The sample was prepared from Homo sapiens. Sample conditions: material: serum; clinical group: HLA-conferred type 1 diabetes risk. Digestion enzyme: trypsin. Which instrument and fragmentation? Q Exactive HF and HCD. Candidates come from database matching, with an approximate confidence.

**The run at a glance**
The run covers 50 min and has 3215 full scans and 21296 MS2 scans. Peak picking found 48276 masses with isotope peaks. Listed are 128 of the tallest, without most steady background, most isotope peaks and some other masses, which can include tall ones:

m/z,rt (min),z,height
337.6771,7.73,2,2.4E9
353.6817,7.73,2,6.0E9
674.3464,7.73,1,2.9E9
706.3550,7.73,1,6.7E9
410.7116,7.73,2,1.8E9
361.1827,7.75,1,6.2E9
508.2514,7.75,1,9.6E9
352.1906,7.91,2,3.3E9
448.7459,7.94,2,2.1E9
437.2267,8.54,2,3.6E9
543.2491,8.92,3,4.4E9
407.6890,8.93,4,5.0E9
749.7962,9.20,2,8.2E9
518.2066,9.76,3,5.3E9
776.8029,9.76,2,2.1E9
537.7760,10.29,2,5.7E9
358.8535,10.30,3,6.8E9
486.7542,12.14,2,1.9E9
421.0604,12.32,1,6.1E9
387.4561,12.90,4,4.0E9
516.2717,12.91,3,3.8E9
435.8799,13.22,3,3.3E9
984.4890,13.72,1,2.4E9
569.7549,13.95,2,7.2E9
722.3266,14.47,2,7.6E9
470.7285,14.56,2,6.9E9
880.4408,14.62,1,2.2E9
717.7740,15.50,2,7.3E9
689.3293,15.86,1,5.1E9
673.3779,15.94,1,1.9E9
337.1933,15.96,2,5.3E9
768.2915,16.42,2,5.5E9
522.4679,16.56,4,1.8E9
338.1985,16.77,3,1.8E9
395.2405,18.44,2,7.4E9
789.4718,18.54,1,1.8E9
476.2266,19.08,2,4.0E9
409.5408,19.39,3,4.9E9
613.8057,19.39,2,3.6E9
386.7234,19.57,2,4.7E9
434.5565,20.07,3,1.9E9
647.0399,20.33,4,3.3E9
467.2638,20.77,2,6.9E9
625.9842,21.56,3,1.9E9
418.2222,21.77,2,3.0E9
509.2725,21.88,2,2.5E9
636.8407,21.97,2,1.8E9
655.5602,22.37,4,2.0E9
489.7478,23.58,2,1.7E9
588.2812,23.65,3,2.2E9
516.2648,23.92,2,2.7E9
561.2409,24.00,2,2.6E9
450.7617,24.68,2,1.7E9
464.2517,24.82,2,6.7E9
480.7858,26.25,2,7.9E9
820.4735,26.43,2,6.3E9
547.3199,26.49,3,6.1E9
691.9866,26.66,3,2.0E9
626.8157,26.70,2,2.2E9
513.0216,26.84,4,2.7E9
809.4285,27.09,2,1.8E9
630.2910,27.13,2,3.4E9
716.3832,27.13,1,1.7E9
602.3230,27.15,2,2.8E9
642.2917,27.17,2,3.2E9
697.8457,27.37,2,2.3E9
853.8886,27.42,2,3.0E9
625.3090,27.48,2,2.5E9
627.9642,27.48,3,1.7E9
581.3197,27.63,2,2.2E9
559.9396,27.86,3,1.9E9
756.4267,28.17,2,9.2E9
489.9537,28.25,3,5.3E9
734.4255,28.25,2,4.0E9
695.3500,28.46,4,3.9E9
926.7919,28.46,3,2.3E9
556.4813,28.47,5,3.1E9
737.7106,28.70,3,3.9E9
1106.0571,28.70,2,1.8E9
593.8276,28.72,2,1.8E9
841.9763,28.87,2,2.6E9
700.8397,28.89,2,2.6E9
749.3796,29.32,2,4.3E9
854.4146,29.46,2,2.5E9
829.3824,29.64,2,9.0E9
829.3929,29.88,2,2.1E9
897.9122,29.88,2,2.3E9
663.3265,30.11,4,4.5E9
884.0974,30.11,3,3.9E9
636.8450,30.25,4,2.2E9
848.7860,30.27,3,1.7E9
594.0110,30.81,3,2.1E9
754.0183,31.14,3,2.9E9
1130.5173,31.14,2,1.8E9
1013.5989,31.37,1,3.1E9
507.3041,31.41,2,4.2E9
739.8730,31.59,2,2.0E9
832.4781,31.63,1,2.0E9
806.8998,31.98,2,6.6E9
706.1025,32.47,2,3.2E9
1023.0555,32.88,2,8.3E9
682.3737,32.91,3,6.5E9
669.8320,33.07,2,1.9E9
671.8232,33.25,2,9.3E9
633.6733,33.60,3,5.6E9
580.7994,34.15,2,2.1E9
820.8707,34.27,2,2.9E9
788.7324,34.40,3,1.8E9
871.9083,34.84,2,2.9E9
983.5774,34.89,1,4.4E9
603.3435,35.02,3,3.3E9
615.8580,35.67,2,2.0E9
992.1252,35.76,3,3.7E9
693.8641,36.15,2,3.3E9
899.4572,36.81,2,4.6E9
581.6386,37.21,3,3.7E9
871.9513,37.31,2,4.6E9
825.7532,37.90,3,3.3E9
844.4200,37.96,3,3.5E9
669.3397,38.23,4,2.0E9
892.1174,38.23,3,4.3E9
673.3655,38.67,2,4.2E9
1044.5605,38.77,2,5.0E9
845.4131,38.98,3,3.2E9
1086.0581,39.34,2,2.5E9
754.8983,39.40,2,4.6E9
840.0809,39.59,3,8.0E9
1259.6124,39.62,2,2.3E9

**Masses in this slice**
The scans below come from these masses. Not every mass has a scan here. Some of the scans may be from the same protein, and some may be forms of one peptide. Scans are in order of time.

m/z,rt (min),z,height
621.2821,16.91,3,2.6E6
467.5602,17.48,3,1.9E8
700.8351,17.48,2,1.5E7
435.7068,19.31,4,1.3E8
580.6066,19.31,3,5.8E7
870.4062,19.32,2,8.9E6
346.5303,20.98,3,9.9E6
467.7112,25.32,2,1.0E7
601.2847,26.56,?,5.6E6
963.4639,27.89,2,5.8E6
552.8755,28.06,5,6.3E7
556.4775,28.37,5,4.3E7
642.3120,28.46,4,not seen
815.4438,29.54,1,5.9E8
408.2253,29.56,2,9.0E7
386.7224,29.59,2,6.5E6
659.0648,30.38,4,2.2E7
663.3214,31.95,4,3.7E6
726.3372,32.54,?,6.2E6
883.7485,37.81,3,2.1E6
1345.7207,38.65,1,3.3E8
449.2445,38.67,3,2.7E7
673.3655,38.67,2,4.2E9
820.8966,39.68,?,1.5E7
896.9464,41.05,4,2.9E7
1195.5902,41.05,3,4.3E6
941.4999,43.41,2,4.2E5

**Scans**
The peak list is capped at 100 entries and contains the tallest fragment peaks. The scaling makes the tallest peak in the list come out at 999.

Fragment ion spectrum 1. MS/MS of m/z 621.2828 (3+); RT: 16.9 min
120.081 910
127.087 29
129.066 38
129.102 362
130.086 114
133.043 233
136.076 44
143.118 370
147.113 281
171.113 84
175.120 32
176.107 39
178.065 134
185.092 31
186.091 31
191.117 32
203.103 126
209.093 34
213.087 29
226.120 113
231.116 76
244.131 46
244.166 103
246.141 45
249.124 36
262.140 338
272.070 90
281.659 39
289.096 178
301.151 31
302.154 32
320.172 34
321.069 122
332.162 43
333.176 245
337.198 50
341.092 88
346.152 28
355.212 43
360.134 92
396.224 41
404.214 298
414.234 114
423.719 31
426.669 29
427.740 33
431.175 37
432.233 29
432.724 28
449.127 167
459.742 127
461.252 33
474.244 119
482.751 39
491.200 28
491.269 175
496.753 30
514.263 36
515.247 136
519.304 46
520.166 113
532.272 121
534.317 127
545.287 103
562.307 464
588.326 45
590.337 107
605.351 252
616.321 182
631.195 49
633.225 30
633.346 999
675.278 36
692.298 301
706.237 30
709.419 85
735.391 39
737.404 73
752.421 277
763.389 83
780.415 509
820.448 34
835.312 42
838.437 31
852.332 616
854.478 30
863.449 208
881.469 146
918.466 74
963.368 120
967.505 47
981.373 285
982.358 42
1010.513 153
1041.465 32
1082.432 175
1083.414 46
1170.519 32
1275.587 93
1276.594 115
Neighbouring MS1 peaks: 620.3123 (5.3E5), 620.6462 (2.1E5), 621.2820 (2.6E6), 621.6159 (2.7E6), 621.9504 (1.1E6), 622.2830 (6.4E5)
Rank 1: RYK(carb)AAFTEC(cam)C(cam)QAADK
Est. probability: 65%
Alternative assignments: (carb)-RYKAAFTEC(cam)C(cam)QAADK (20%)
The doubt is over which residue is modified.
From: Albumin (ALB, P02768)
Annotated peaks for the leading candidate: 147.113 -> y1, 262.140 -> y2, 333.176 -> y3, 404.214 -> y4, 532.272 -> y5, 692.298 -> y6, 852.332 -> y7, 426.669 -> y7(2+), 981.373 -> y8, 491.200 -> y8(2+), 1082.432 -> y9, 320.172 -> b2, 491.269 -> b3, 246.141 -> b3(2+), 562.307 -> b4, 281.659 -> b4(2+), 633.346 -> b5, 780.415 -> b6, 881.469 -> b7, 1010.513 -> b8, 1170.519 -> b9, 129.102 -> y1-H2O, 130.086 -> y1-NH3, 244.131 -> y2-H2O, 514.263 -> y5-H2O, 515.247 -> y5-NH3, 675.278 -> y6-NH3, 835.312 -> y7-NH3, 963.368 -> y8-H2O, 474.244 -> b3-NH3, 545.287 -> b4-NH3, 616.321 -> b5-NH3, 763.389 -> b6-NH3, 863.449 -> b7-H2O, 432.233 -> b7-H2O(2+), 432.724 -> b7-NH3(2+), 496.753 -> b8-H2O(2+), 534.317 -> a4, 605.351 -> a5, 752.421 -> a6, 249.124 -> internal FT, 289.096 -> internal C(cam)Q, 321.069 -> internal C(cam)C(cam), 360.134 -> internal C(cam)QA, 449.127 -> internal C(cam)C(cam)Q, 461.252 -> internal K(carb)AAF, 520.166 -> internal C(cam)C(cam)QA, 120.081 -> immonium F, 133.043 -> immonium C(cam), 136.076 -> immonium Y

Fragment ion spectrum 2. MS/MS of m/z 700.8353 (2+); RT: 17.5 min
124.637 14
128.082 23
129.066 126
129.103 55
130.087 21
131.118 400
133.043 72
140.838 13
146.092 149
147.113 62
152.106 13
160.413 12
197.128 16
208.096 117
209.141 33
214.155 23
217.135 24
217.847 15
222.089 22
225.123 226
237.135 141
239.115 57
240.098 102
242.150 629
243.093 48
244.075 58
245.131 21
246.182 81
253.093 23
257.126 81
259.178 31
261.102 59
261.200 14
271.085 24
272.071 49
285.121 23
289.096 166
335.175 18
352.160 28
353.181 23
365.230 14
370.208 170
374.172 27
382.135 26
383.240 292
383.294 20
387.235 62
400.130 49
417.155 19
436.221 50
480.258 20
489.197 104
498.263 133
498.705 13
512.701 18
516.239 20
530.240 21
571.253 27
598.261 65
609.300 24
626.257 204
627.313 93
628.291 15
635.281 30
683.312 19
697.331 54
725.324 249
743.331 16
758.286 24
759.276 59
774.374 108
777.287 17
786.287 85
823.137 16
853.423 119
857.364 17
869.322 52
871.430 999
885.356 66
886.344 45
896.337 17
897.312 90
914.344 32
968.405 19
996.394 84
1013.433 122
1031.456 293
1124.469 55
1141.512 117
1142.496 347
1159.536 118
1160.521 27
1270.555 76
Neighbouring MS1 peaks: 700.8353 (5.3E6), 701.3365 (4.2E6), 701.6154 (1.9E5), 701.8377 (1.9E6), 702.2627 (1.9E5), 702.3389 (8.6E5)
Rank 1: LQQC(cam)PFEDHVK
Est. probability: 99%
From: Albumin (ALB, P02768)
Annotated peaks: 147.113 -> y1, 246.182 -> y2, 383.240 -> y3, 498.263 -> y4, 627.313 -> y5, 871.430 -> y7, 436.221 -> y7(2+), 1031.456 -> y8, 516.239 -> y8(2+), 1159.536 -> y9, 242.150 -> b2, 370.208 -> b3, 530.240 -> b4, 774.374 -> b6, 129.103 -> y1-H2O, 130.087 -> y1-NH3, 365.230 -> y3-H2O, 480.258 -> y4-H2O, 609.300 -> y5-H2O, 853.423 -> y7-H2O, 1013.433 -> y8-H2O, 1141.512 -> y9-H2O, 1142.496 -> y9-NH3, 571.253 -> y9-H2O(2+), 1270.555 -> y10-NH3, 635.281 -> y10-H2O(2+), 225.123 -> b2-NH3, 353.181 -> b3-NH3, 214.155 -> a2, 209.141 -> internal HV-CO, 217.135 -> internal PF-CO, 237.135 -> internal HV, 245.131 -> internal PF, 253.093 -> internal DH, 257.126 -> internal QQ, 261.102 -> internal QC(cam)-CO, 289.096 -> internal QC(cam), 352.160 -> internal DHV, 374.172 -> internal PFE, 382.135 -> internal EDH, 417.155 -> internal QQC(cam), 489.197 -> internal PFED, 626.257 -> internal PFEDH, 725.324 -> internal PFEDHV, 133.043 -> immonium C(cam)

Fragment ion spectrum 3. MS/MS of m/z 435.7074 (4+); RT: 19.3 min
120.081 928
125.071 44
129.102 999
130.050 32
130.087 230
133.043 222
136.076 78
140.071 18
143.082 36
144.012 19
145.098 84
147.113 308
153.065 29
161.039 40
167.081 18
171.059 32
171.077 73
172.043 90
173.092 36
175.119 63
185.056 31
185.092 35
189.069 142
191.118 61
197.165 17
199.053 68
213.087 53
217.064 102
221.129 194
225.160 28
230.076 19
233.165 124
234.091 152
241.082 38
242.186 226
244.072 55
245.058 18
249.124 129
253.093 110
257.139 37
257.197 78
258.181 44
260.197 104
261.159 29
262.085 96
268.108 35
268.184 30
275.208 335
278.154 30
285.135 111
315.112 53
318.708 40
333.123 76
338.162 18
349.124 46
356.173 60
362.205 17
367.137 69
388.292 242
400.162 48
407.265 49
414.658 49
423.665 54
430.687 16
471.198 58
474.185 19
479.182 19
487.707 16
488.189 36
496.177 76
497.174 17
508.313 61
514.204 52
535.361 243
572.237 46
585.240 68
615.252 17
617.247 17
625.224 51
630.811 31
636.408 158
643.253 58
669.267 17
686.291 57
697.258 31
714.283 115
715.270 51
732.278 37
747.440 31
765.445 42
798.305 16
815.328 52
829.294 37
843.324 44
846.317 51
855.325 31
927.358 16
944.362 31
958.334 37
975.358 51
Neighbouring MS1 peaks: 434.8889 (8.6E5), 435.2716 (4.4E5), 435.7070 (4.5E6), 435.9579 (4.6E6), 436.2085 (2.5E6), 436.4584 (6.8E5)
Rank 1: C(cam)TAFHDNEETFLKK
Est. probability: 99%
From: Albumin (ALB, P02768)
Annotated peaks: 147.113 -> y1, 275.208 -> y2, 388.292 -> y3, 535.361 -> y4, 268.184 -> y4(2+), 636.408 -> y5, 318.708 -> y5(2+), 765.445 -> y6, 630.811 -> y10(2+), 262.085 -> b2, 333.123 -> b3, 617.247 -> b5, 732.278 -> b6, 846.317 -> b7, 423.665 -> b7(2+), 975.358 -> b8, 488.189 -> b8(2+), 129.102 -> y1-H2O, 130.087 -> y1-NH3, 257.197 -> y2-H2O, 258.181 -> y2-NH3, 747.440 -> y6-H2O, 244.072 -> b2-H2O, 315.112 -> b3-H2O, 829.294 -> b7-NH3, 414.658 -> b7-H2O(2+), 958.334 -> b8-NH3, 479.182 -> b8-H2O(2+), 133.043 -> a1, 234.091 -> a2, 145.098 -> internal TA-CO, 173.092 -> internal TA, 221.129 -> internal TF-CO, 230.076 -> internal DN, 233.165 -> internal FL-CO, 242.186 -> internal LK, 249.124 -> internal TF, 253.093 -> internal HD, 257.139 -> internal FH-CO, 261.159 -> internal FL, 285.135 -> internal FH, 356.173 -> internal AFH, 362.205 -> internal TFL, 367.137 -> internal HDN, 400.162 -> internal FHD, 471.198 -> internal AFHD, 474.185 -> internal NEET, 496.177 -> internal HDNE, 514.204 -> internal FHDN, 120.081 -> immonium F

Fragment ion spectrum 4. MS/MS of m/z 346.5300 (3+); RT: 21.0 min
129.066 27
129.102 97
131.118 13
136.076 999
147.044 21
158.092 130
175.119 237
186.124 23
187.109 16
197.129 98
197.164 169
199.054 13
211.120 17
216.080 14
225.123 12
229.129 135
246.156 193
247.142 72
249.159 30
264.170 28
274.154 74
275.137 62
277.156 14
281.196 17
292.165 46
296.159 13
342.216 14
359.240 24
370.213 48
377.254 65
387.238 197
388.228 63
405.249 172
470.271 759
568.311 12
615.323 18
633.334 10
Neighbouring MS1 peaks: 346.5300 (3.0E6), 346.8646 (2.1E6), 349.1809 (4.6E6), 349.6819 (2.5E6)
Rank 1: KYLYE(-h2o)IAR
Est. probability: 90%
From: Albumin (ALB, P02768)
Annotated peaks: 175.119 -> y1, 246.156 -> y2, 359.240 -> y3, 470.271 -> y4, 633.334 -> y5, 292.165 -> b2, 405.249 -> b3, 568.311 -> b4, 158.092 -> y1-NH3, 229.129 -> y2-NH3, 342.216 -> y3-NH3, 615.323 -> y5-H2O, 274.154 -> b2-H2O, 275.137 -> b2-NH3, 387.238 -> b3-H2O, 264.170 -> a2, 377.254 -> a3, 197.129 -> internal E(-h2o)I-CO, 225.123 -> internal E(-h2o)I, 249.159 -> internal YL-CO, 277.156 -> internal YL, 296.159 -> internal E(-h2o)IA, 136.076 -> immonium Y

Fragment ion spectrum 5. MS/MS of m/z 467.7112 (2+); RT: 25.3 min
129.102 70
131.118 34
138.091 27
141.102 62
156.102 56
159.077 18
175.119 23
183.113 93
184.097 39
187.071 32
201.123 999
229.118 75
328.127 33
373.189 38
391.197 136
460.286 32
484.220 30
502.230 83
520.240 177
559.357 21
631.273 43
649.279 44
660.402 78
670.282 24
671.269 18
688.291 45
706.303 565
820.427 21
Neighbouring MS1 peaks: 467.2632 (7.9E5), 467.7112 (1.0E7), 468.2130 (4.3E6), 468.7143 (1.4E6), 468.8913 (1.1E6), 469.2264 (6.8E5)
Rank 1: DLGEEN(-nh3)FK
Est. probability: 75%
From: Albumin (ALB, P02768), if the peptide is right
Annotated peaks: 391.197 -> y3, 520.240 -> y4, 649.279 -> y5, 706.303 -> y6, 229.118 -> b2, 129.102 -> y1-H2O, 373.189 -> y3-H2O, 502.230 -> y4-H2O, 631.273 -> y5-H2O, 688.291 -> y6-H2O, 201.123 -> a2, 159.077 -> internal GE-CO, 187.071 -> internal GE

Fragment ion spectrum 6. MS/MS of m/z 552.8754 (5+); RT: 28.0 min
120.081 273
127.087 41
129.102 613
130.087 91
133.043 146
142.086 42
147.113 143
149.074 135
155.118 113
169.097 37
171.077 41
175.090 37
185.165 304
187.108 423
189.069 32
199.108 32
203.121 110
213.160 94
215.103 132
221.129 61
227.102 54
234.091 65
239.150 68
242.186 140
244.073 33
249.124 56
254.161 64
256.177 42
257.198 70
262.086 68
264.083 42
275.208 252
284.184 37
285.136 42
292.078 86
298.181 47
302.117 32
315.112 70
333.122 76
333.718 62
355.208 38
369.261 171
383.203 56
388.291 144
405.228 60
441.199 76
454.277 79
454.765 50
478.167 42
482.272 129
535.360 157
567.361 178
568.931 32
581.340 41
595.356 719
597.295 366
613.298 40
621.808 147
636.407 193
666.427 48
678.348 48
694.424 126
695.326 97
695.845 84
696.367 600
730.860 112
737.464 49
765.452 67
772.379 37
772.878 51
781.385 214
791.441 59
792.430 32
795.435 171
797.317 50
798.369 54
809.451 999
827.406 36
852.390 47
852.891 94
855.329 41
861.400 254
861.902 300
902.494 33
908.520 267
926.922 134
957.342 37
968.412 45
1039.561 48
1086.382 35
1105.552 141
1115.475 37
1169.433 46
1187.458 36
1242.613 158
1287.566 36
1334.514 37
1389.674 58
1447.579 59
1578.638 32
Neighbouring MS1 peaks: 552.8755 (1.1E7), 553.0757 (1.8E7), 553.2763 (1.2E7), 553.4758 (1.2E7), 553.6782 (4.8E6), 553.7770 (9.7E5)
Relative to scan 3, this peptide measures about 1020.54 Da heavier. Recurring here: that scan's y1, y2, y3, y4, y5 and y6.
Rank 1: LVRPEVDVMC(cam)TAFHD(-h2o)NEETFLKK
Est. probability: 65%
Alternative assignments: LVRPEVDVMC(cam)TAFHDNE(-h2o)ETFLKK (25%)
The doubt is over which residue is modified.
From: Albumin (ALB, P02768)
Annotated peaks for the leading candidate: 147.113 -> y1, 275.208 -> y2, 388.291 -> y3, 535.360 -> y4, 636.407 -> y5, 765.452 -> y6, 1105.552 -> y9, 1242.613 -> y10, 621.808 -> y10(2+), 1389.674 -> y11, 730.860 -> y12(2+), 781.385 -> y13(2+), 861.400 -> y14(2+), 926.922 -> y15(2+), 213.160 -> b2, 369.261 -> b3, 595.356 -> b5, 298.181 -> b5(2+), 694.424 -> b6, 809.451 -> b7, 405.228 -> b7(2+), 908.520 -> b8, 454.765 -> b8(2+), 1039.561 -> b9, 129.102 -> y1-H2O, 130.087 -> y1-NH3, 257.198 -> y2-H2O, 613.298 -> y10-NH3(2+), 772.379 -> y13-H2O(2+), 772.878 -> y13-NH3(2+), 852.390 -> y14-H2O(2+), 852.891 -> y14-NH3(2+), 791.441 -> b7-H2O, 792.430 -> b7-NH3, 185.165 -> a2, 567.361 -> a5, 666.427 -> a6, 187.108 -> internal VD-CO, 199.108 -> internal PE-CO, 215.103 -> internal VD, 221.129 -> internal TF-CO, 227.102 -> internal PE, 234.091 -> internal C(cam)T-CO, 242.186 -> internal LK, 244.073 -> internal C(cam)T-H2O, 249.124 -> internal TF, 254.161 -> internal RP, 256.177 -> internal VR, 262.086 -> internal C(cam)T, 264.083 -> internal MC(cam)-CO, 285.136 -> internal FH, 292.078 -> internal MC(cam), 315.112 -> internal C(cam)TA-H2O, 333.122 -> internal C(cam)TA, 383.203 -> internal RPE, 441.199 -> internal PEVD, 478.167 -> internal HD(-h2o)NE, 482.272 -> internal VRPE, 120.081 -> immonium F, 133.043 -> immonium C(cam), 861.902 -> y14(2+) 13C

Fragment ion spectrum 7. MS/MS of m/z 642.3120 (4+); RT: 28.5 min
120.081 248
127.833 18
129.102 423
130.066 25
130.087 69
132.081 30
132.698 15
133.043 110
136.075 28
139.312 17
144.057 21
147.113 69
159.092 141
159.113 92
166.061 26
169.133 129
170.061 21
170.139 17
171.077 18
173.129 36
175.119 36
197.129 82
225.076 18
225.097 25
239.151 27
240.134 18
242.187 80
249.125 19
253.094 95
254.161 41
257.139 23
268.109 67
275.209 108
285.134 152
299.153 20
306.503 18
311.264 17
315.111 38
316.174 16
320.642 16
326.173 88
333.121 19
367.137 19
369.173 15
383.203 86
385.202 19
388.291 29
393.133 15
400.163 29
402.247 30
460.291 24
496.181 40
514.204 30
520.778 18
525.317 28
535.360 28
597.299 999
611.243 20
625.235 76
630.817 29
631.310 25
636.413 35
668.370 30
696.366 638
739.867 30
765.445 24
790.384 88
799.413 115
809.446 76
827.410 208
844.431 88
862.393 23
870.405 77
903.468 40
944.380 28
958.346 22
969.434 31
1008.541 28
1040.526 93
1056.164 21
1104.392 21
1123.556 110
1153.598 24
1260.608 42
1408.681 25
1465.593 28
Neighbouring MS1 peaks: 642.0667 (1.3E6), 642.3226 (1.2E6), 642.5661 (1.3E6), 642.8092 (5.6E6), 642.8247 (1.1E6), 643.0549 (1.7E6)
Compared with scan 3, this peptide measures about 826.42 Da heavier. The peaks in common include that scan's y1, y2, y3, y4, y5, y6 and y10(2+).
Rank 1: RPEVDVMC(cam)TAFHDNEETFLKK
Est. probability: 90%
From: Albumin (ALB, P02768)
Annotated peaks: 147.113 -> y1, 275.209 -> y2, 388.291 -> y3, 535.360 -> y4, 636.413 -> y5, 765.445 -> y6, 1008.541 -> y8, 1123.556 -> y9, 1260.608 -> y10, 630.817 -> y10(2+), 739.867 -> y12(2+), 790.384 -> y13(2+), 870.405 -> y14(2+), 254.161 -> b2, 383.203 -> b3, 597.299 -> b5, 299.153 -> b5(2+), 696.366 -> b6, 827.410 -> b7, 129.102 -> y1-H2O, 130.087 -> y1-NH3, 969.434 -> b8-H2O, 668.370 -> a6, 799.413 -> a7, 225.097 -> internal HD-CO, 242.187 -> internal LK, 249.125 -> internal TF, 253.094 -> internal HD, 257.139 -> internal FH-CO, 285.134 -> internal FH, 315.111 -> internal C(cam)TA-H2O, 326.173 -> internal PEV, 333.121 -> internal C(cam)TA, 367.137 -> internal HDN, 400.163 -> internal FHD, 496.181 -> internal HDNE, 514.204 -> internal FHDN, 120.081 -> immonium F, 133.043 -> immonium C(cam)

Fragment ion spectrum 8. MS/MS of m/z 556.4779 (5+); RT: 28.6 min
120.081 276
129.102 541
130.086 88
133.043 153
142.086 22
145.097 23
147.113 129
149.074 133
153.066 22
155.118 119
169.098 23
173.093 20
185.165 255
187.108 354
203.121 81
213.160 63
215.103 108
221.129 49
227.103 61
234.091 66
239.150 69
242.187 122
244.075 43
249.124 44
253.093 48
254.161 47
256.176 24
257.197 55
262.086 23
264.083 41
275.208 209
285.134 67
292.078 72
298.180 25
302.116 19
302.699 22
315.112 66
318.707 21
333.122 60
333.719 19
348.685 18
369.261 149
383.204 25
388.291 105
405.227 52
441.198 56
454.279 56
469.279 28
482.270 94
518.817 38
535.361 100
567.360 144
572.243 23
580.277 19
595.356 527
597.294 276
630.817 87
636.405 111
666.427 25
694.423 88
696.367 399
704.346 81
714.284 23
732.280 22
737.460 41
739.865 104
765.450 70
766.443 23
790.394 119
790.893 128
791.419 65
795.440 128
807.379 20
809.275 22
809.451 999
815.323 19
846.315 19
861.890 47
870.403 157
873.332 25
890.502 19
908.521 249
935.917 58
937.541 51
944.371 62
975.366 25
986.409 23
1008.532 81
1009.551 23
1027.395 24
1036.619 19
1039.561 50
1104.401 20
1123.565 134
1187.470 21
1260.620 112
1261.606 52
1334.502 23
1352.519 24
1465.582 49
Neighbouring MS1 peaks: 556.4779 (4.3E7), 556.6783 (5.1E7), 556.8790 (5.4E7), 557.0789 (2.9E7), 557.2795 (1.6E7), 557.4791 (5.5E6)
Against scan 7, this peptide measures about 212.13 Da heavier. Shared peaks include that scan's y6, y8, y9, y10, y10(2+), y12(2+), y13(2+) and y14(2+). Moved by the same mass, divided by the ion's charge: scan 7's b5 to 809.451 (b7 here), b5(2+) to 405.227 (b7(2+) here), b6 to 908.521 (b8 here), b7 to 1039.561 (b9 here).
Rank 1: LVRPEVDVMC(cam)TAFHDNEETFLKK
Est. probability: 99%
From: Albumin (ALB, P02768)
Annotated peaks: 147.113 -> y1, 275.208 -> y2, 388.291 -> y3, 535.361 -> y4, 636.405 -> y5, 318.707 -> y5(2+), 765.450 -> y6, 1008.532 -> y8, 1123.565 -> y9, 1260.620 -> y10, 630.817 -> y10(2+), 704.346 -> y11(2+), 739.865 -> y12(2+), 790.394 -> y13(2+), 870.403 -> y14(2+), 935.917 -> y15(2+), 213.160 -> b2, 369.261 -> b3, 595.356 -> b5, 298.180 -> b5(2+), 694.423 -> b6, 809.451 -> b7, 405.227 -> b7(2+), 908.521 -> b8, 1039.561 -> b9, 129.102 -> y1-H2O, 130.086 -> y1-NH3, 257.197 -> y2-H2O, 861.890 -> y14-NH3(2+), 890.502 -> b8-H2O, 185.165 -> a2, 567.360 -> a5, 666.427 -> a6, 145.097 -> internal TA-CO, 173.093 -> internal TA, 187.108 -> internal VD-CO, 215.103 -> internal VD, 221.129 -> internal TF-CO, 227.103 -> internal PE, 234.091 -> internal C(cam)T-CO, 242.187 -> internal LK, 244.075 -> internal C(cam)T-H2O, 249.124 -> internal TF, 253.093 -> internal HD, 254.161 -> internal RP, 256.176 -> internal VR, 262.086 -> internal C(cam)T, 264.083 -> internal MC(cam)-CO, 285.134 -> internal FH, 292.078 -> internal MC(cam), 315.112 -> internal C(cam)TA-H2O, 333.122 -> internal C(cam)TA, 383.204 -> internal RPE, 441.198 -> internal PEVD, 482.270 -> internal VRPE, 120.081 -> immonium F, 133.043 -> immonium C(cam), 790.893 -> y13(2+) 13C

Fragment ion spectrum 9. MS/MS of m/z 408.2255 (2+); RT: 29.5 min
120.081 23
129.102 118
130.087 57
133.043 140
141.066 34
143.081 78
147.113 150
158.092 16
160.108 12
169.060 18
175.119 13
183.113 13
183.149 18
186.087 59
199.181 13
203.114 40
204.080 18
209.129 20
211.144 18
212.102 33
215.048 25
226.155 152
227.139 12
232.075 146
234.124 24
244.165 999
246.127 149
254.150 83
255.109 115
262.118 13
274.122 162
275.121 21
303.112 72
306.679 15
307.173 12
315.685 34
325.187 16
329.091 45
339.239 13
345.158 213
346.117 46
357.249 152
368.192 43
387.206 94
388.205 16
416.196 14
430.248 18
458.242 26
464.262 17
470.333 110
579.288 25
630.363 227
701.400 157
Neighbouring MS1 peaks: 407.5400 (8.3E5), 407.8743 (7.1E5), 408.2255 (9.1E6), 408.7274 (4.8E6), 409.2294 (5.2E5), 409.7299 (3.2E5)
Rank 1: (carb)-AAC(cam)LLPK
Est. probability: 85%
From: Albumin (ALB, P02768)
Annotated peaks: 147.113 -> y1, 244.165 -> y2, 357.249 -> y3, 470.333 -> y4, 630.363 -> y5, 315.685 -> y5(2+), 701.400 -> y6, 186.087 -> b2, 346.117 -> b3, 129.102 -> y1-H2O, 130.087 -> y1-NH3, 226.155 -> y2-H2O, 227.139 -> y2-NH3, 339.239 -> y3-H2O, 307.173 -> y5-NH3(2+), 158.092 -> a2, 183.149 -> internal LP-CO, 204.080 -> internal AC(cam)-CO, 211.144 -> internal LP, 232.075 -> internal AC(cam), 246.127 -> internal C(cam)L-CO, 274.122 -> internal C(cam)L, 345.158 -> internal AC(cam)L, 387.206 -> internal C(cam)LL, 458.242 -> internal AC(cam)LL, 133.043 -> immonium C(cam)

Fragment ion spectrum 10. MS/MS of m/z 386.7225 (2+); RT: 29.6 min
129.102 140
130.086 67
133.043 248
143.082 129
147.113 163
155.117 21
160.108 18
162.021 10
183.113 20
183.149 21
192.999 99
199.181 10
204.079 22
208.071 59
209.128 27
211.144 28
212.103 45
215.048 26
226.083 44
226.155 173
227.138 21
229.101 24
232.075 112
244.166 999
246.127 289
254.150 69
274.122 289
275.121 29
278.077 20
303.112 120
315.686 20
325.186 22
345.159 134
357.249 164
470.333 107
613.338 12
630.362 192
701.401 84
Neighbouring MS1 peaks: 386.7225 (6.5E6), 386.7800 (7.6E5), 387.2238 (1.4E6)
Relative to scan 9, the neutral mass is about 43.01 Da lighter. Shared peaks include that scan's y1, y2, y3, y4, y5, y5(2+) and y6. Moved by the same mass: that scan's b2 to 143.082, b3 to 303.112.
Rank 1: AAC(cam)LLPK
Est. probability: 99%
From: Albumin (ALB, P02768)
Annotated peaks: 147.113 -> y1, 244.166 -> y2, 357.249 -> y3, 470.333 -> y4, 630.362 -> y5, 315.686 -> y5(2+), 701.401 -> y6, 143.082 -> b2, 303.112 -> b3, 129.102 -> y1-H2O, 130.086 -> y1-NH3, 226.155 -> y2-H2O, 227.138 -> y2-NH3, 613.338 -> y5-NH3, 183.149 -> internal LP-CO, 204.079 -> internal AC(cam)-CO, 211.144 -> internal LP, 232.075 -> internal AC(cam), 246.127 -> internal C(cam)L-CO, 274.122 -> internal C(cam)L, 345.159 -> internal AC(cam)L, 133.043 -> immonium C(cam)

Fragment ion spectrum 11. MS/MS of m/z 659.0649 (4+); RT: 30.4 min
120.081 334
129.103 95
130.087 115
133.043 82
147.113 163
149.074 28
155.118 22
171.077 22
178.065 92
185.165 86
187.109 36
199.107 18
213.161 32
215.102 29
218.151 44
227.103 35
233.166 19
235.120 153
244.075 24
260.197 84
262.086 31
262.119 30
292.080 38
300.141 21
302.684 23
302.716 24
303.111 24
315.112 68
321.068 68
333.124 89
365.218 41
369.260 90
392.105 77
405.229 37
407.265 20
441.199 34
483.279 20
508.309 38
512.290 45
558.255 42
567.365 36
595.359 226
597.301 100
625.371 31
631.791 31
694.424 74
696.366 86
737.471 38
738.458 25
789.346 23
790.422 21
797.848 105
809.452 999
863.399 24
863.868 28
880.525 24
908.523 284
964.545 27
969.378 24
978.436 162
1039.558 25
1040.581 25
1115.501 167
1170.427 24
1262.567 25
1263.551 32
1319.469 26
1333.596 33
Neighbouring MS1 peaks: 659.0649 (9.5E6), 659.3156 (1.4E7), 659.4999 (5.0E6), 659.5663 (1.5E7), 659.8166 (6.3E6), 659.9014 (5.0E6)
Relative to scan 8, this peptide measures about 145.12 Da lighter. Shared peaks include that scan's b3, b5, b6, b7, b7(2+), b8, b9 and y1. Shifted by that mass, divided by the ion's charge: scan 8's y9 to 978.436 (y8 here), y10 to 1115.501 (y9 here), y10(2+) to 558.255 (y9(2+) here), y11(2+) to 631.791 (y10(2+) here), y14(2+) to 797.848 (y13(2+) here).
Rank 1: LVRPEVDVMC(cam)TAFHDN(-nh3)EETFLK
Est. probability: 70%
From: Albumin (ALB, P02768), if the peptide is right
Annotated peaks: 147.113 -> y1, 260.197 -> y2, 407.265 -> y3, 508.309 -> y4, 978.436 -> y8, 1115.501 -> y9, 558.255 -> y9(2+), 1262.567 -> y10, 631.791 -> y10(2+), 1333.596 -> y11, 797.848 -> y13(2+), 213.161 -> b2, 369.260 -> b3, 595.359 -> b5, 694.424 -> b6, 809.452 -> b7, 405.229 -> b7(2+), 908.523 -> b8, 1039.558 -> b9, 129.103 -> y1-H2O, 130.087 -> y1-NH3, 185.165 -> a2, 567.365 -> a5, 880.525 -> a8, 187.109 -> internal VD-CO, 199.107 -> internal PE-CO, 215.102 -> internal VD, 227.103 -> internal PE, 244.075 -> internal C(cam)T-H2O, 262.086 -> internal C(cam)T, 292.080 -> internal MC(cam), 315.112 -> internal C(cam)TA-H2O, 333.124 -> internal C(cam)TA, 441.199 -> internal PEVD, 120.081 -> immonium F, 133.043 -> immonium C(cam)

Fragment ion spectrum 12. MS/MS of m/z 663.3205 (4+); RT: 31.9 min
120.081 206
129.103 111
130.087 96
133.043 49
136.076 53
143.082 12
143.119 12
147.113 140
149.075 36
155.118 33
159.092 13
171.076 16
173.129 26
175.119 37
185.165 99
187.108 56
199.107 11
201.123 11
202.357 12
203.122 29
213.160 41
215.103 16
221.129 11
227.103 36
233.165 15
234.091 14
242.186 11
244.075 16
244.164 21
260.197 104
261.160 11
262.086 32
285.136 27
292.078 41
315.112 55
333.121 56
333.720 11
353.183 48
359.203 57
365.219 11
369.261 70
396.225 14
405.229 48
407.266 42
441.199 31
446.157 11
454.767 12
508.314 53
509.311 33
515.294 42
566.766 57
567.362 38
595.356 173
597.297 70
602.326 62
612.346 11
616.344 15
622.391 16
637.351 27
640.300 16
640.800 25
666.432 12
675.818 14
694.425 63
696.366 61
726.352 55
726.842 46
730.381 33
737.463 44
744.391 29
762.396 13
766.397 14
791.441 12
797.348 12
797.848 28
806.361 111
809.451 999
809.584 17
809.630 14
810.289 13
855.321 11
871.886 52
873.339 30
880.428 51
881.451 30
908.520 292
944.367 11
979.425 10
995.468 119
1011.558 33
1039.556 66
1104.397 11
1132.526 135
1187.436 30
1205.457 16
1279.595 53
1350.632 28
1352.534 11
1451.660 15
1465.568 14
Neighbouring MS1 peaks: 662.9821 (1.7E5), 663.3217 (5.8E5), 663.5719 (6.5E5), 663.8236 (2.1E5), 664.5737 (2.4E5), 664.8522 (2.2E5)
Compared with scan 8, the neutral mass is about 128.10 Da lighter. Shared peaks include scan 8's b3, b5, b6, b7, b7(2+), b8, b9 and y1. Moved by the same mass: that scan's y3 to 260.197 (y2 here), y4 to 407.266 (y3 here), y5 to 508.314 (y4 here), y6 to 637.351 (y5 here), y9 to 995.468 (y8 here).
Rank 1: LVRPEVDVMC(cam)TAFHDNEETFLK
Est. probability: 99%
From: Albumin (ALB, P02768)
Annotated peaks: 147.113 -> y1, 260.197 -> y2, 407.266 -> y3, 508.314 -> y4, 637.351 -> y5, 766.397 -> y6, 995.468 -> y8, 1132.526 -> y9, 566.766 -> y9(2+), 1279.595 -> y10, 640.300 -> y10(2+), 1350.632 -> y11, 675.818 -> y11(2+), 726.352 -> y12(2+), 806.361 -> y13(2+), 871.886 -> y14(2+), 213.160 -> b2, 369.261 -> b3, 595.356 -> b5, 694.425 -> b6, 809.451 -> b7, 405.229 -> b7(2+), 908.520 -> b8, 454.767 -> b8(2+), 1039.556 -> b9, 129.103 -> y1-H2O, 130.087 -> y1-NH3, 242.186 -> y2-H2O, 797.348 -> y13-H2O(2+), 797.848 -> y13-NH3(2+), 791.441 -> b7-H2O, 396.225 -> b7-H2O(2+), 185.165 -> a2, 567.362 -> a5, 666.432 -> a6, 187.108 -> internal VD-CO, 199.107 -> internal PE-CO, 215.103 -> internal VD, 227.103 -> internal PE, 233.165 -> internal FL-CO, 234.091 -> internal C(cam)T-CO, 244.075 -> internal C(cam)T-H2O, 261.160 -> internal FL, 262.086 -> internal C(cam)T, 285.136 -> internal FH, 292.078 -> internal MC(cam), 315.112 -> internal C(cam)TA-H2O, 333.121 -> internal C(cam)TA, 441.199 -> internal PEVD, 120.081 -> immonium F, 133.043 -> immonium C(cam), 640.800 -> y10(2+) 13C

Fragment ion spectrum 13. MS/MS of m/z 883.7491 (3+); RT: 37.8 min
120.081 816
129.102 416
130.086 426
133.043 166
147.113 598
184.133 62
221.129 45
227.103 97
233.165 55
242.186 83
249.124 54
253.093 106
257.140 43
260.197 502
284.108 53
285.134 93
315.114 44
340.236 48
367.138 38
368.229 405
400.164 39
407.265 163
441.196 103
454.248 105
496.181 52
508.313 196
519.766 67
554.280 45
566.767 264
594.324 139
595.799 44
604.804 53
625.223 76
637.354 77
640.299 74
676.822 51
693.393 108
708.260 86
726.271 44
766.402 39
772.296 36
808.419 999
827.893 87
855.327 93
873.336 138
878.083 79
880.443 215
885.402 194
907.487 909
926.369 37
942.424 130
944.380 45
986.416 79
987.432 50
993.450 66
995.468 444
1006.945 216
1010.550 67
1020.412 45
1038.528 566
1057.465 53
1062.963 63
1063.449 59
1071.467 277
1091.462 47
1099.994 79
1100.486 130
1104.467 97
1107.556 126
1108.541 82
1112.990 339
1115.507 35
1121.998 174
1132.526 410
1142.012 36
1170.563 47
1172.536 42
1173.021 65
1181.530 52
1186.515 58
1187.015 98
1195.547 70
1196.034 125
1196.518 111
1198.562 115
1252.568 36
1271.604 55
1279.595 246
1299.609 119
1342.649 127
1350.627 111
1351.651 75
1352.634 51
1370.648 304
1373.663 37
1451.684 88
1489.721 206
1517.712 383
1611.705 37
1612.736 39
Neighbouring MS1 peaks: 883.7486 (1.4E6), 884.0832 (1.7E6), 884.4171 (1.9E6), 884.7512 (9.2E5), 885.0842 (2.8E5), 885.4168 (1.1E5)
Rank 1: no peptide assigned

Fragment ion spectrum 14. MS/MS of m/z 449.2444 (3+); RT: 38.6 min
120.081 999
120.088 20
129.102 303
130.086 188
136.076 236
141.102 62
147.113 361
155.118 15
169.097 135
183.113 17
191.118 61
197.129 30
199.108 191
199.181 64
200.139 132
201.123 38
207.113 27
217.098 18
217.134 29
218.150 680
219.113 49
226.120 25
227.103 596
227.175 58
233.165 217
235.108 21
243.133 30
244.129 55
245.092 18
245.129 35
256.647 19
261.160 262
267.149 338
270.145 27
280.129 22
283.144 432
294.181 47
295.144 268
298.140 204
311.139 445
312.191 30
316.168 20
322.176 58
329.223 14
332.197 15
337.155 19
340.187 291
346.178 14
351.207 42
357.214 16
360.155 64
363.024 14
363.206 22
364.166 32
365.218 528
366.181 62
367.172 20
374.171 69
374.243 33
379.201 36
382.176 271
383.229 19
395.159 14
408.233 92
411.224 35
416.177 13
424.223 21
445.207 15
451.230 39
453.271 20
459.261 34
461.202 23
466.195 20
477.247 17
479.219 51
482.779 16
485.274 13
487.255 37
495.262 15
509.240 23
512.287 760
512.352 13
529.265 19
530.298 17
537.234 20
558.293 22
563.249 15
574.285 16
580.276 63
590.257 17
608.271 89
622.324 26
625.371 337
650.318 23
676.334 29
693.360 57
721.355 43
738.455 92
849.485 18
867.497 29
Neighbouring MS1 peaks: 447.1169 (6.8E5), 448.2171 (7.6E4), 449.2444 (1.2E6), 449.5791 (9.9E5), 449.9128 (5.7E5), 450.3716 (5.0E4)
Rank 1: FYAPELLFFAK
Est. probability: 99%
From: Albumin (ALB, P02768)
Annotated peaks: 147.113 -> y1, 218.150 -> y2, 365.218 -> y3, 183.113 -> y3(2+), 512.287 -> y4, 256.647 -> y4(2+), 625.371 -> y5, 738.455 -> y6, 867.497 -> y7, 482.779 -> y8(2+), 311.139 -> b2, 382.176 -> b3, 608.271 -> b5, 721.355 -> b6, 129.102 -> y1-H2O, 130.086 -> y1-NH3, 200.139 -> y2-H2O, 201.123 -> y2-NH3, 495.262 -> y4-NH3, 849.485 -> y7-H2O, 364.166 -> b3-H2O, 590.257 -> b5-H2O, 283.144 -> a2, 580.276 -> a5, 693.360 -> a6, 141.102 -> internal AP-CO, 169.097 -> internal AP, 191.118 -> internal FA-CO, 199.108 -> internal PE-CO, 199.181 -> internal LL-CO, 207.113 -> internal YA-CO, 219.113 -> internal FA, 227.103 -> internal PE, 227.175 -> internal LL, 233.165 -> internal LF-CO, 235.108 -> internal YA, 243.133 -> internal EL, 261.160 -> internal LF, 267.149 -> internal FF-CO, 280.129 -> internal APE-H2O, 295.144 -> internal FF, 298.140 -> internal APE, 322.176 -> internal PEL-H2O, 340.187 -> internal PEL, 366.181 -> internal FFA, 374.243 -> internal LLF, 411.224 -> internal APEL, 453.271 -> internal PELL, 461.202 -> internal YAPE, 120.081 -> immonium F, 136.076 -> immonium Y

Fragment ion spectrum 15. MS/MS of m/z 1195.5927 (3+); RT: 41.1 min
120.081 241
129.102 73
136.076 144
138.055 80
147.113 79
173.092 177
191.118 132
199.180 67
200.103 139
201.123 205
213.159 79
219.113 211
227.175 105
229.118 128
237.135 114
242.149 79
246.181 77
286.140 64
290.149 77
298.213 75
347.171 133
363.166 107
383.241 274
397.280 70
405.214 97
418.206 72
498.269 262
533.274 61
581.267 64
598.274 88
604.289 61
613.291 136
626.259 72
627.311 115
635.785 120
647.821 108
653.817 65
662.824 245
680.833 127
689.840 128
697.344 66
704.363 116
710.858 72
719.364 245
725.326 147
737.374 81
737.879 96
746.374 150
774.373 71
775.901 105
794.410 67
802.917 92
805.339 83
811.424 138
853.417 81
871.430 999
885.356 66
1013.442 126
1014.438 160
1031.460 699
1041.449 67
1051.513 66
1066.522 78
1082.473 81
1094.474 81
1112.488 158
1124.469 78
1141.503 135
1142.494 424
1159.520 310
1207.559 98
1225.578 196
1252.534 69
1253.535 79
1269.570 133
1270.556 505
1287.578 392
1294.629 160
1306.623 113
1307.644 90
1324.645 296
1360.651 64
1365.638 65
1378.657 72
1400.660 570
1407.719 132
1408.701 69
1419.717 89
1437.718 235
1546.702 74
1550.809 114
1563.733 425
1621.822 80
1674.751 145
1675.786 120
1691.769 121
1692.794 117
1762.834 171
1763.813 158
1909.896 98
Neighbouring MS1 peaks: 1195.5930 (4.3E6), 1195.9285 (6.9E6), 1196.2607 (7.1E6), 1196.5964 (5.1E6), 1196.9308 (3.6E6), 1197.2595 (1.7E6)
Compared with scan 2, this peptide measures about 2184.10 Da heavier. Recurring here: scan 2's y1, y2, y3, y4, y5, y7, y8 and y9.
Rank 1: DLGEENFK(hex)ALVLIAFAQYLQQC(cam)PFEDHVK
Est. probability: 90%
From: Albumin (ALB, P02768)
Annotated peaks: 147.113 -> y1, 246.181 -> y2, 383.241 -> y3, 498.269 -> y4, 627.311 -> y5, 774.373 -> y6, 871.430 -> y7, 1031.460 -> y8, 1159.520 -> y9, 1287.578 -> y10, 1400.660 -> y11, 1563.733 -> y12, 1691.769 -> y13, 1762.834 -> y14, 1909.896 -> y15, 229.118 -> b2, 286.140 -> b3, 805.339 -> b7, 1378.657 -> b11, 689.840 -> b11(2+), 746.374 -> b12(2+), 802.917 -> b13(2+), 129.102 -> y1-H2O, 853.417 -> y7-H2O, 1013.442 -> y8-H2O, 1014.438 -> y8-NH3, 1141.503 -> y9-H2O, 1142.494 -> y9-NH3, 1269.570 -> y10-H2O, 1270.556 -> y10-NH3, 635.785 -> y10-NH3(2+), 1546.702 -> y12-NH3, 1674.751 -> y13-NH3, 1360.651 -> b11-H2O, 680.833 -> b11-H2O(2+), 737.374 -> b12-H2O(2+), 737.879 -> b12-NH3(2+), 794.410 -> b13-NH3(2+), 201.123 -> a2, 191.118 -> internal AF-CO, 199.180 -> internal LI-CO, 200.103 -> internal AQ, 213.159 -> internal LV, 219.113 -> internal AF, 227.175 -> internal LI, 237.135 -> internal HV, 242.149 -> internal LQ, 290.149 -> internal AFA, 298.213 -> internal LIA, 347.171 -> internal FAQ, 363.166 -> internal AQY, 397.280 -> internal ALVL, 405.214 -> internal QYL, 418.206 -> internal AFAQ, 533.274 -> internal QYLQ, 626.259 -> internal PFEDH, 725.326 -> internal PFEDHV, 120.081 -> immonium F, 136.076 -> immonium Y

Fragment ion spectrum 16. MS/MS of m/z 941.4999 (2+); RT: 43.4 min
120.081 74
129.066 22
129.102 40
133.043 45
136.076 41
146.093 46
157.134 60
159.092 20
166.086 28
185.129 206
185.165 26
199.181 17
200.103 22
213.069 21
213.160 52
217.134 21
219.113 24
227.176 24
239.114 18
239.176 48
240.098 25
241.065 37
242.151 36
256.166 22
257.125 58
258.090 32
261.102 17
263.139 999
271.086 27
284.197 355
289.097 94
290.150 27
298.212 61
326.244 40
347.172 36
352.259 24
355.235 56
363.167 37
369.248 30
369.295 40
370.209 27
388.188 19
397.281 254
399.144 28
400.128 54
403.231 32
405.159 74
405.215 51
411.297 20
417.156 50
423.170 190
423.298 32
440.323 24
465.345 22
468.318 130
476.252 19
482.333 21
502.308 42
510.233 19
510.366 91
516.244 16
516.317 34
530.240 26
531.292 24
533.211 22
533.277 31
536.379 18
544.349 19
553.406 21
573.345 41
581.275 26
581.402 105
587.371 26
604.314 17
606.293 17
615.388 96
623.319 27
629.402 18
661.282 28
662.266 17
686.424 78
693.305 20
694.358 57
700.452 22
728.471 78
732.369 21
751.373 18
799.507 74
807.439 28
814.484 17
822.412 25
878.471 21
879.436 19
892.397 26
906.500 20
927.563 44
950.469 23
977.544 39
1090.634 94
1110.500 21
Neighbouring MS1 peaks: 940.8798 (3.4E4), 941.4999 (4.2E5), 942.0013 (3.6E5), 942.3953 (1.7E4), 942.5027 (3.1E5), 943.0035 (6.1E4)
Rank 1: ALVLIAFAQYLQQC(cam)PF
Est. probability: 99%
From: Albumin (ALB, P02768)
Annotated peaks: 166.086 -> y1, 263.139 -> y2, 423.170 -> y3, 185.129 -> b2, 284.197 -> b3, 397.281 -> b4, 510.366 -> b5, 581.402 -> b6, 728.471 -> b7, 799.507 -> b8, 927.563 -> b9, 1090.634 -> b10, 405.159 -> y3-H2O, 662.266 -> y5-NH3, 157.134 -> a2, 553.406 -> a6, 185.165 -> internal LV-CO, 199.181 -> internal LI-CO, 200.103 -> internal AQ, 213.160 -> internal LV, 219.113 -> internal AF, 227.176 -> internal LI, 242.151 -> internal LQ, 257.125 -> internal QQ, 258.090 -> internal C(cam)P, 261.102 -> internal QC(cam)-CO, 289.097 -> internal QC(cam), 290.150 -> internal AFA, 298.212 -> internal LIA, 326.244 -> internal LVL, 347.172 -> internal FAQ, 363.167 -> internal AQY, 370.209 -> internal LQQ, 403.231 -> internal IAFA, 405.215 -> internal QYL, 417.156 -> internal QQC(cam), 476.252 -> internal AQYL, 510.233 -> internal FAQY, 530.240 -> internal LQQC(cam), 120.081 -> immonium F, 133.043 -> immonium C(cam), 136.076 -> immonium Y

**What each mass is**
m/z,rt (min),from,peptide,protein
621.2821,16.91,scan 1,RYK(carb)AAFTEC(cam)C(cam)QAADK (site uncertain),ALB
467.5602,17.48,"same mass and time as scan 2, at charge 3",LQQC(cam)PFEDHVK,ALB
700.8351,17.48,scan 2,LQQC(cam)PFEDHVK,ALB
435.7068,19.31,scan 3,C(cam)TAFHDNEETFLKK,ALB
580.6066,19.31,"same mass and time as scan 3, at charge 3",C(cam)TAFHDNEETFLKK,ALB
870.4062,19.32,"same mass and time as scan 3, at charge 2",C(cam)TAFHDNEETFLKK,ALB
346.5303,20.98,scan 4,KYLYE(-h2o)IAR,ALB
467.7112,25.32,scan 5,DLGEEN(-nh3)FK (uncertain),"ALB, if the peptide is right"
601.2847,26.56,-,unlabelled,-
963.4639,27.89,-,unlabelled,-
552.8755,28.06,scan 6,LVRPEVDVMC(cam)TAFHD(-h2o)NEETFLKK (site uncertain),ALB
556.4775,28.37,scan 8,LVRPEVDVMC(cam)TAFHDNEETFLKK,ALB
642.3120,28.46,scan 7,RPEVDVMC(cam)TAFHDNEETFLKK,ALB
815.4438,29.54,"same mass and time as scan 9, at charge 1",(carb)-AAC(cam)LLPK,ALB
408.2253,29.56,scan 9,(carb)-AAC(cam)LLPK,ALB
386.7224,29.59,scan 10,AAC(cam)LLPK,ALB
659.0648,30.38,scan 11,LVRPEVDVMC(cam)TAFHDN(-nh3)EETFLK (uncertain),"ALB, if the peptide is right"
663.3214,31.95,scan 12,LVRPEVDVMC(cam)TAFHDNEETFLK,ALB
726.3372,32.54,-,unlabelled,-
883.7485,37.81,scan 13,unlabelled,-
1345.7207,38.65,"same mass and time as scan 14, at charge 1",FYAPELLFFAK,ALB
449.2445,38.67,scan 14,FYAPELLFFAK,ALB
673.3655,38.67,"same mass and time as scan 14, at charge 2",FYAPELLFFAK,ALB
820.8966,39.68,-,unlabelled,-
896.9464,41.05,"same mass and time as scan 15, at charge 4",DLGEENFK(hex)ALVLIAFAQYLQQC(cam)PFEDHVK,ALB
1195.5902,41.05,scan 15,DLGEENFK(hex)ALVLIAFAQYLQQC(cam)PFEDHVK,ALB
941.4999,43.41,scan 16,ALVLIAFAQYLQQC(cam)PF,ALB

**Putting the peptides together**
- Scans 1, 2, 3, 4, 6, 7, 8, 9, 10, 12, 14, 15 and 16: 11 peptides of Albumin (ALB, P02768). These scans cover residues 37-65, 139-168 and 173-205 of its 609 residues. Scans 5 and 11 may belong here too.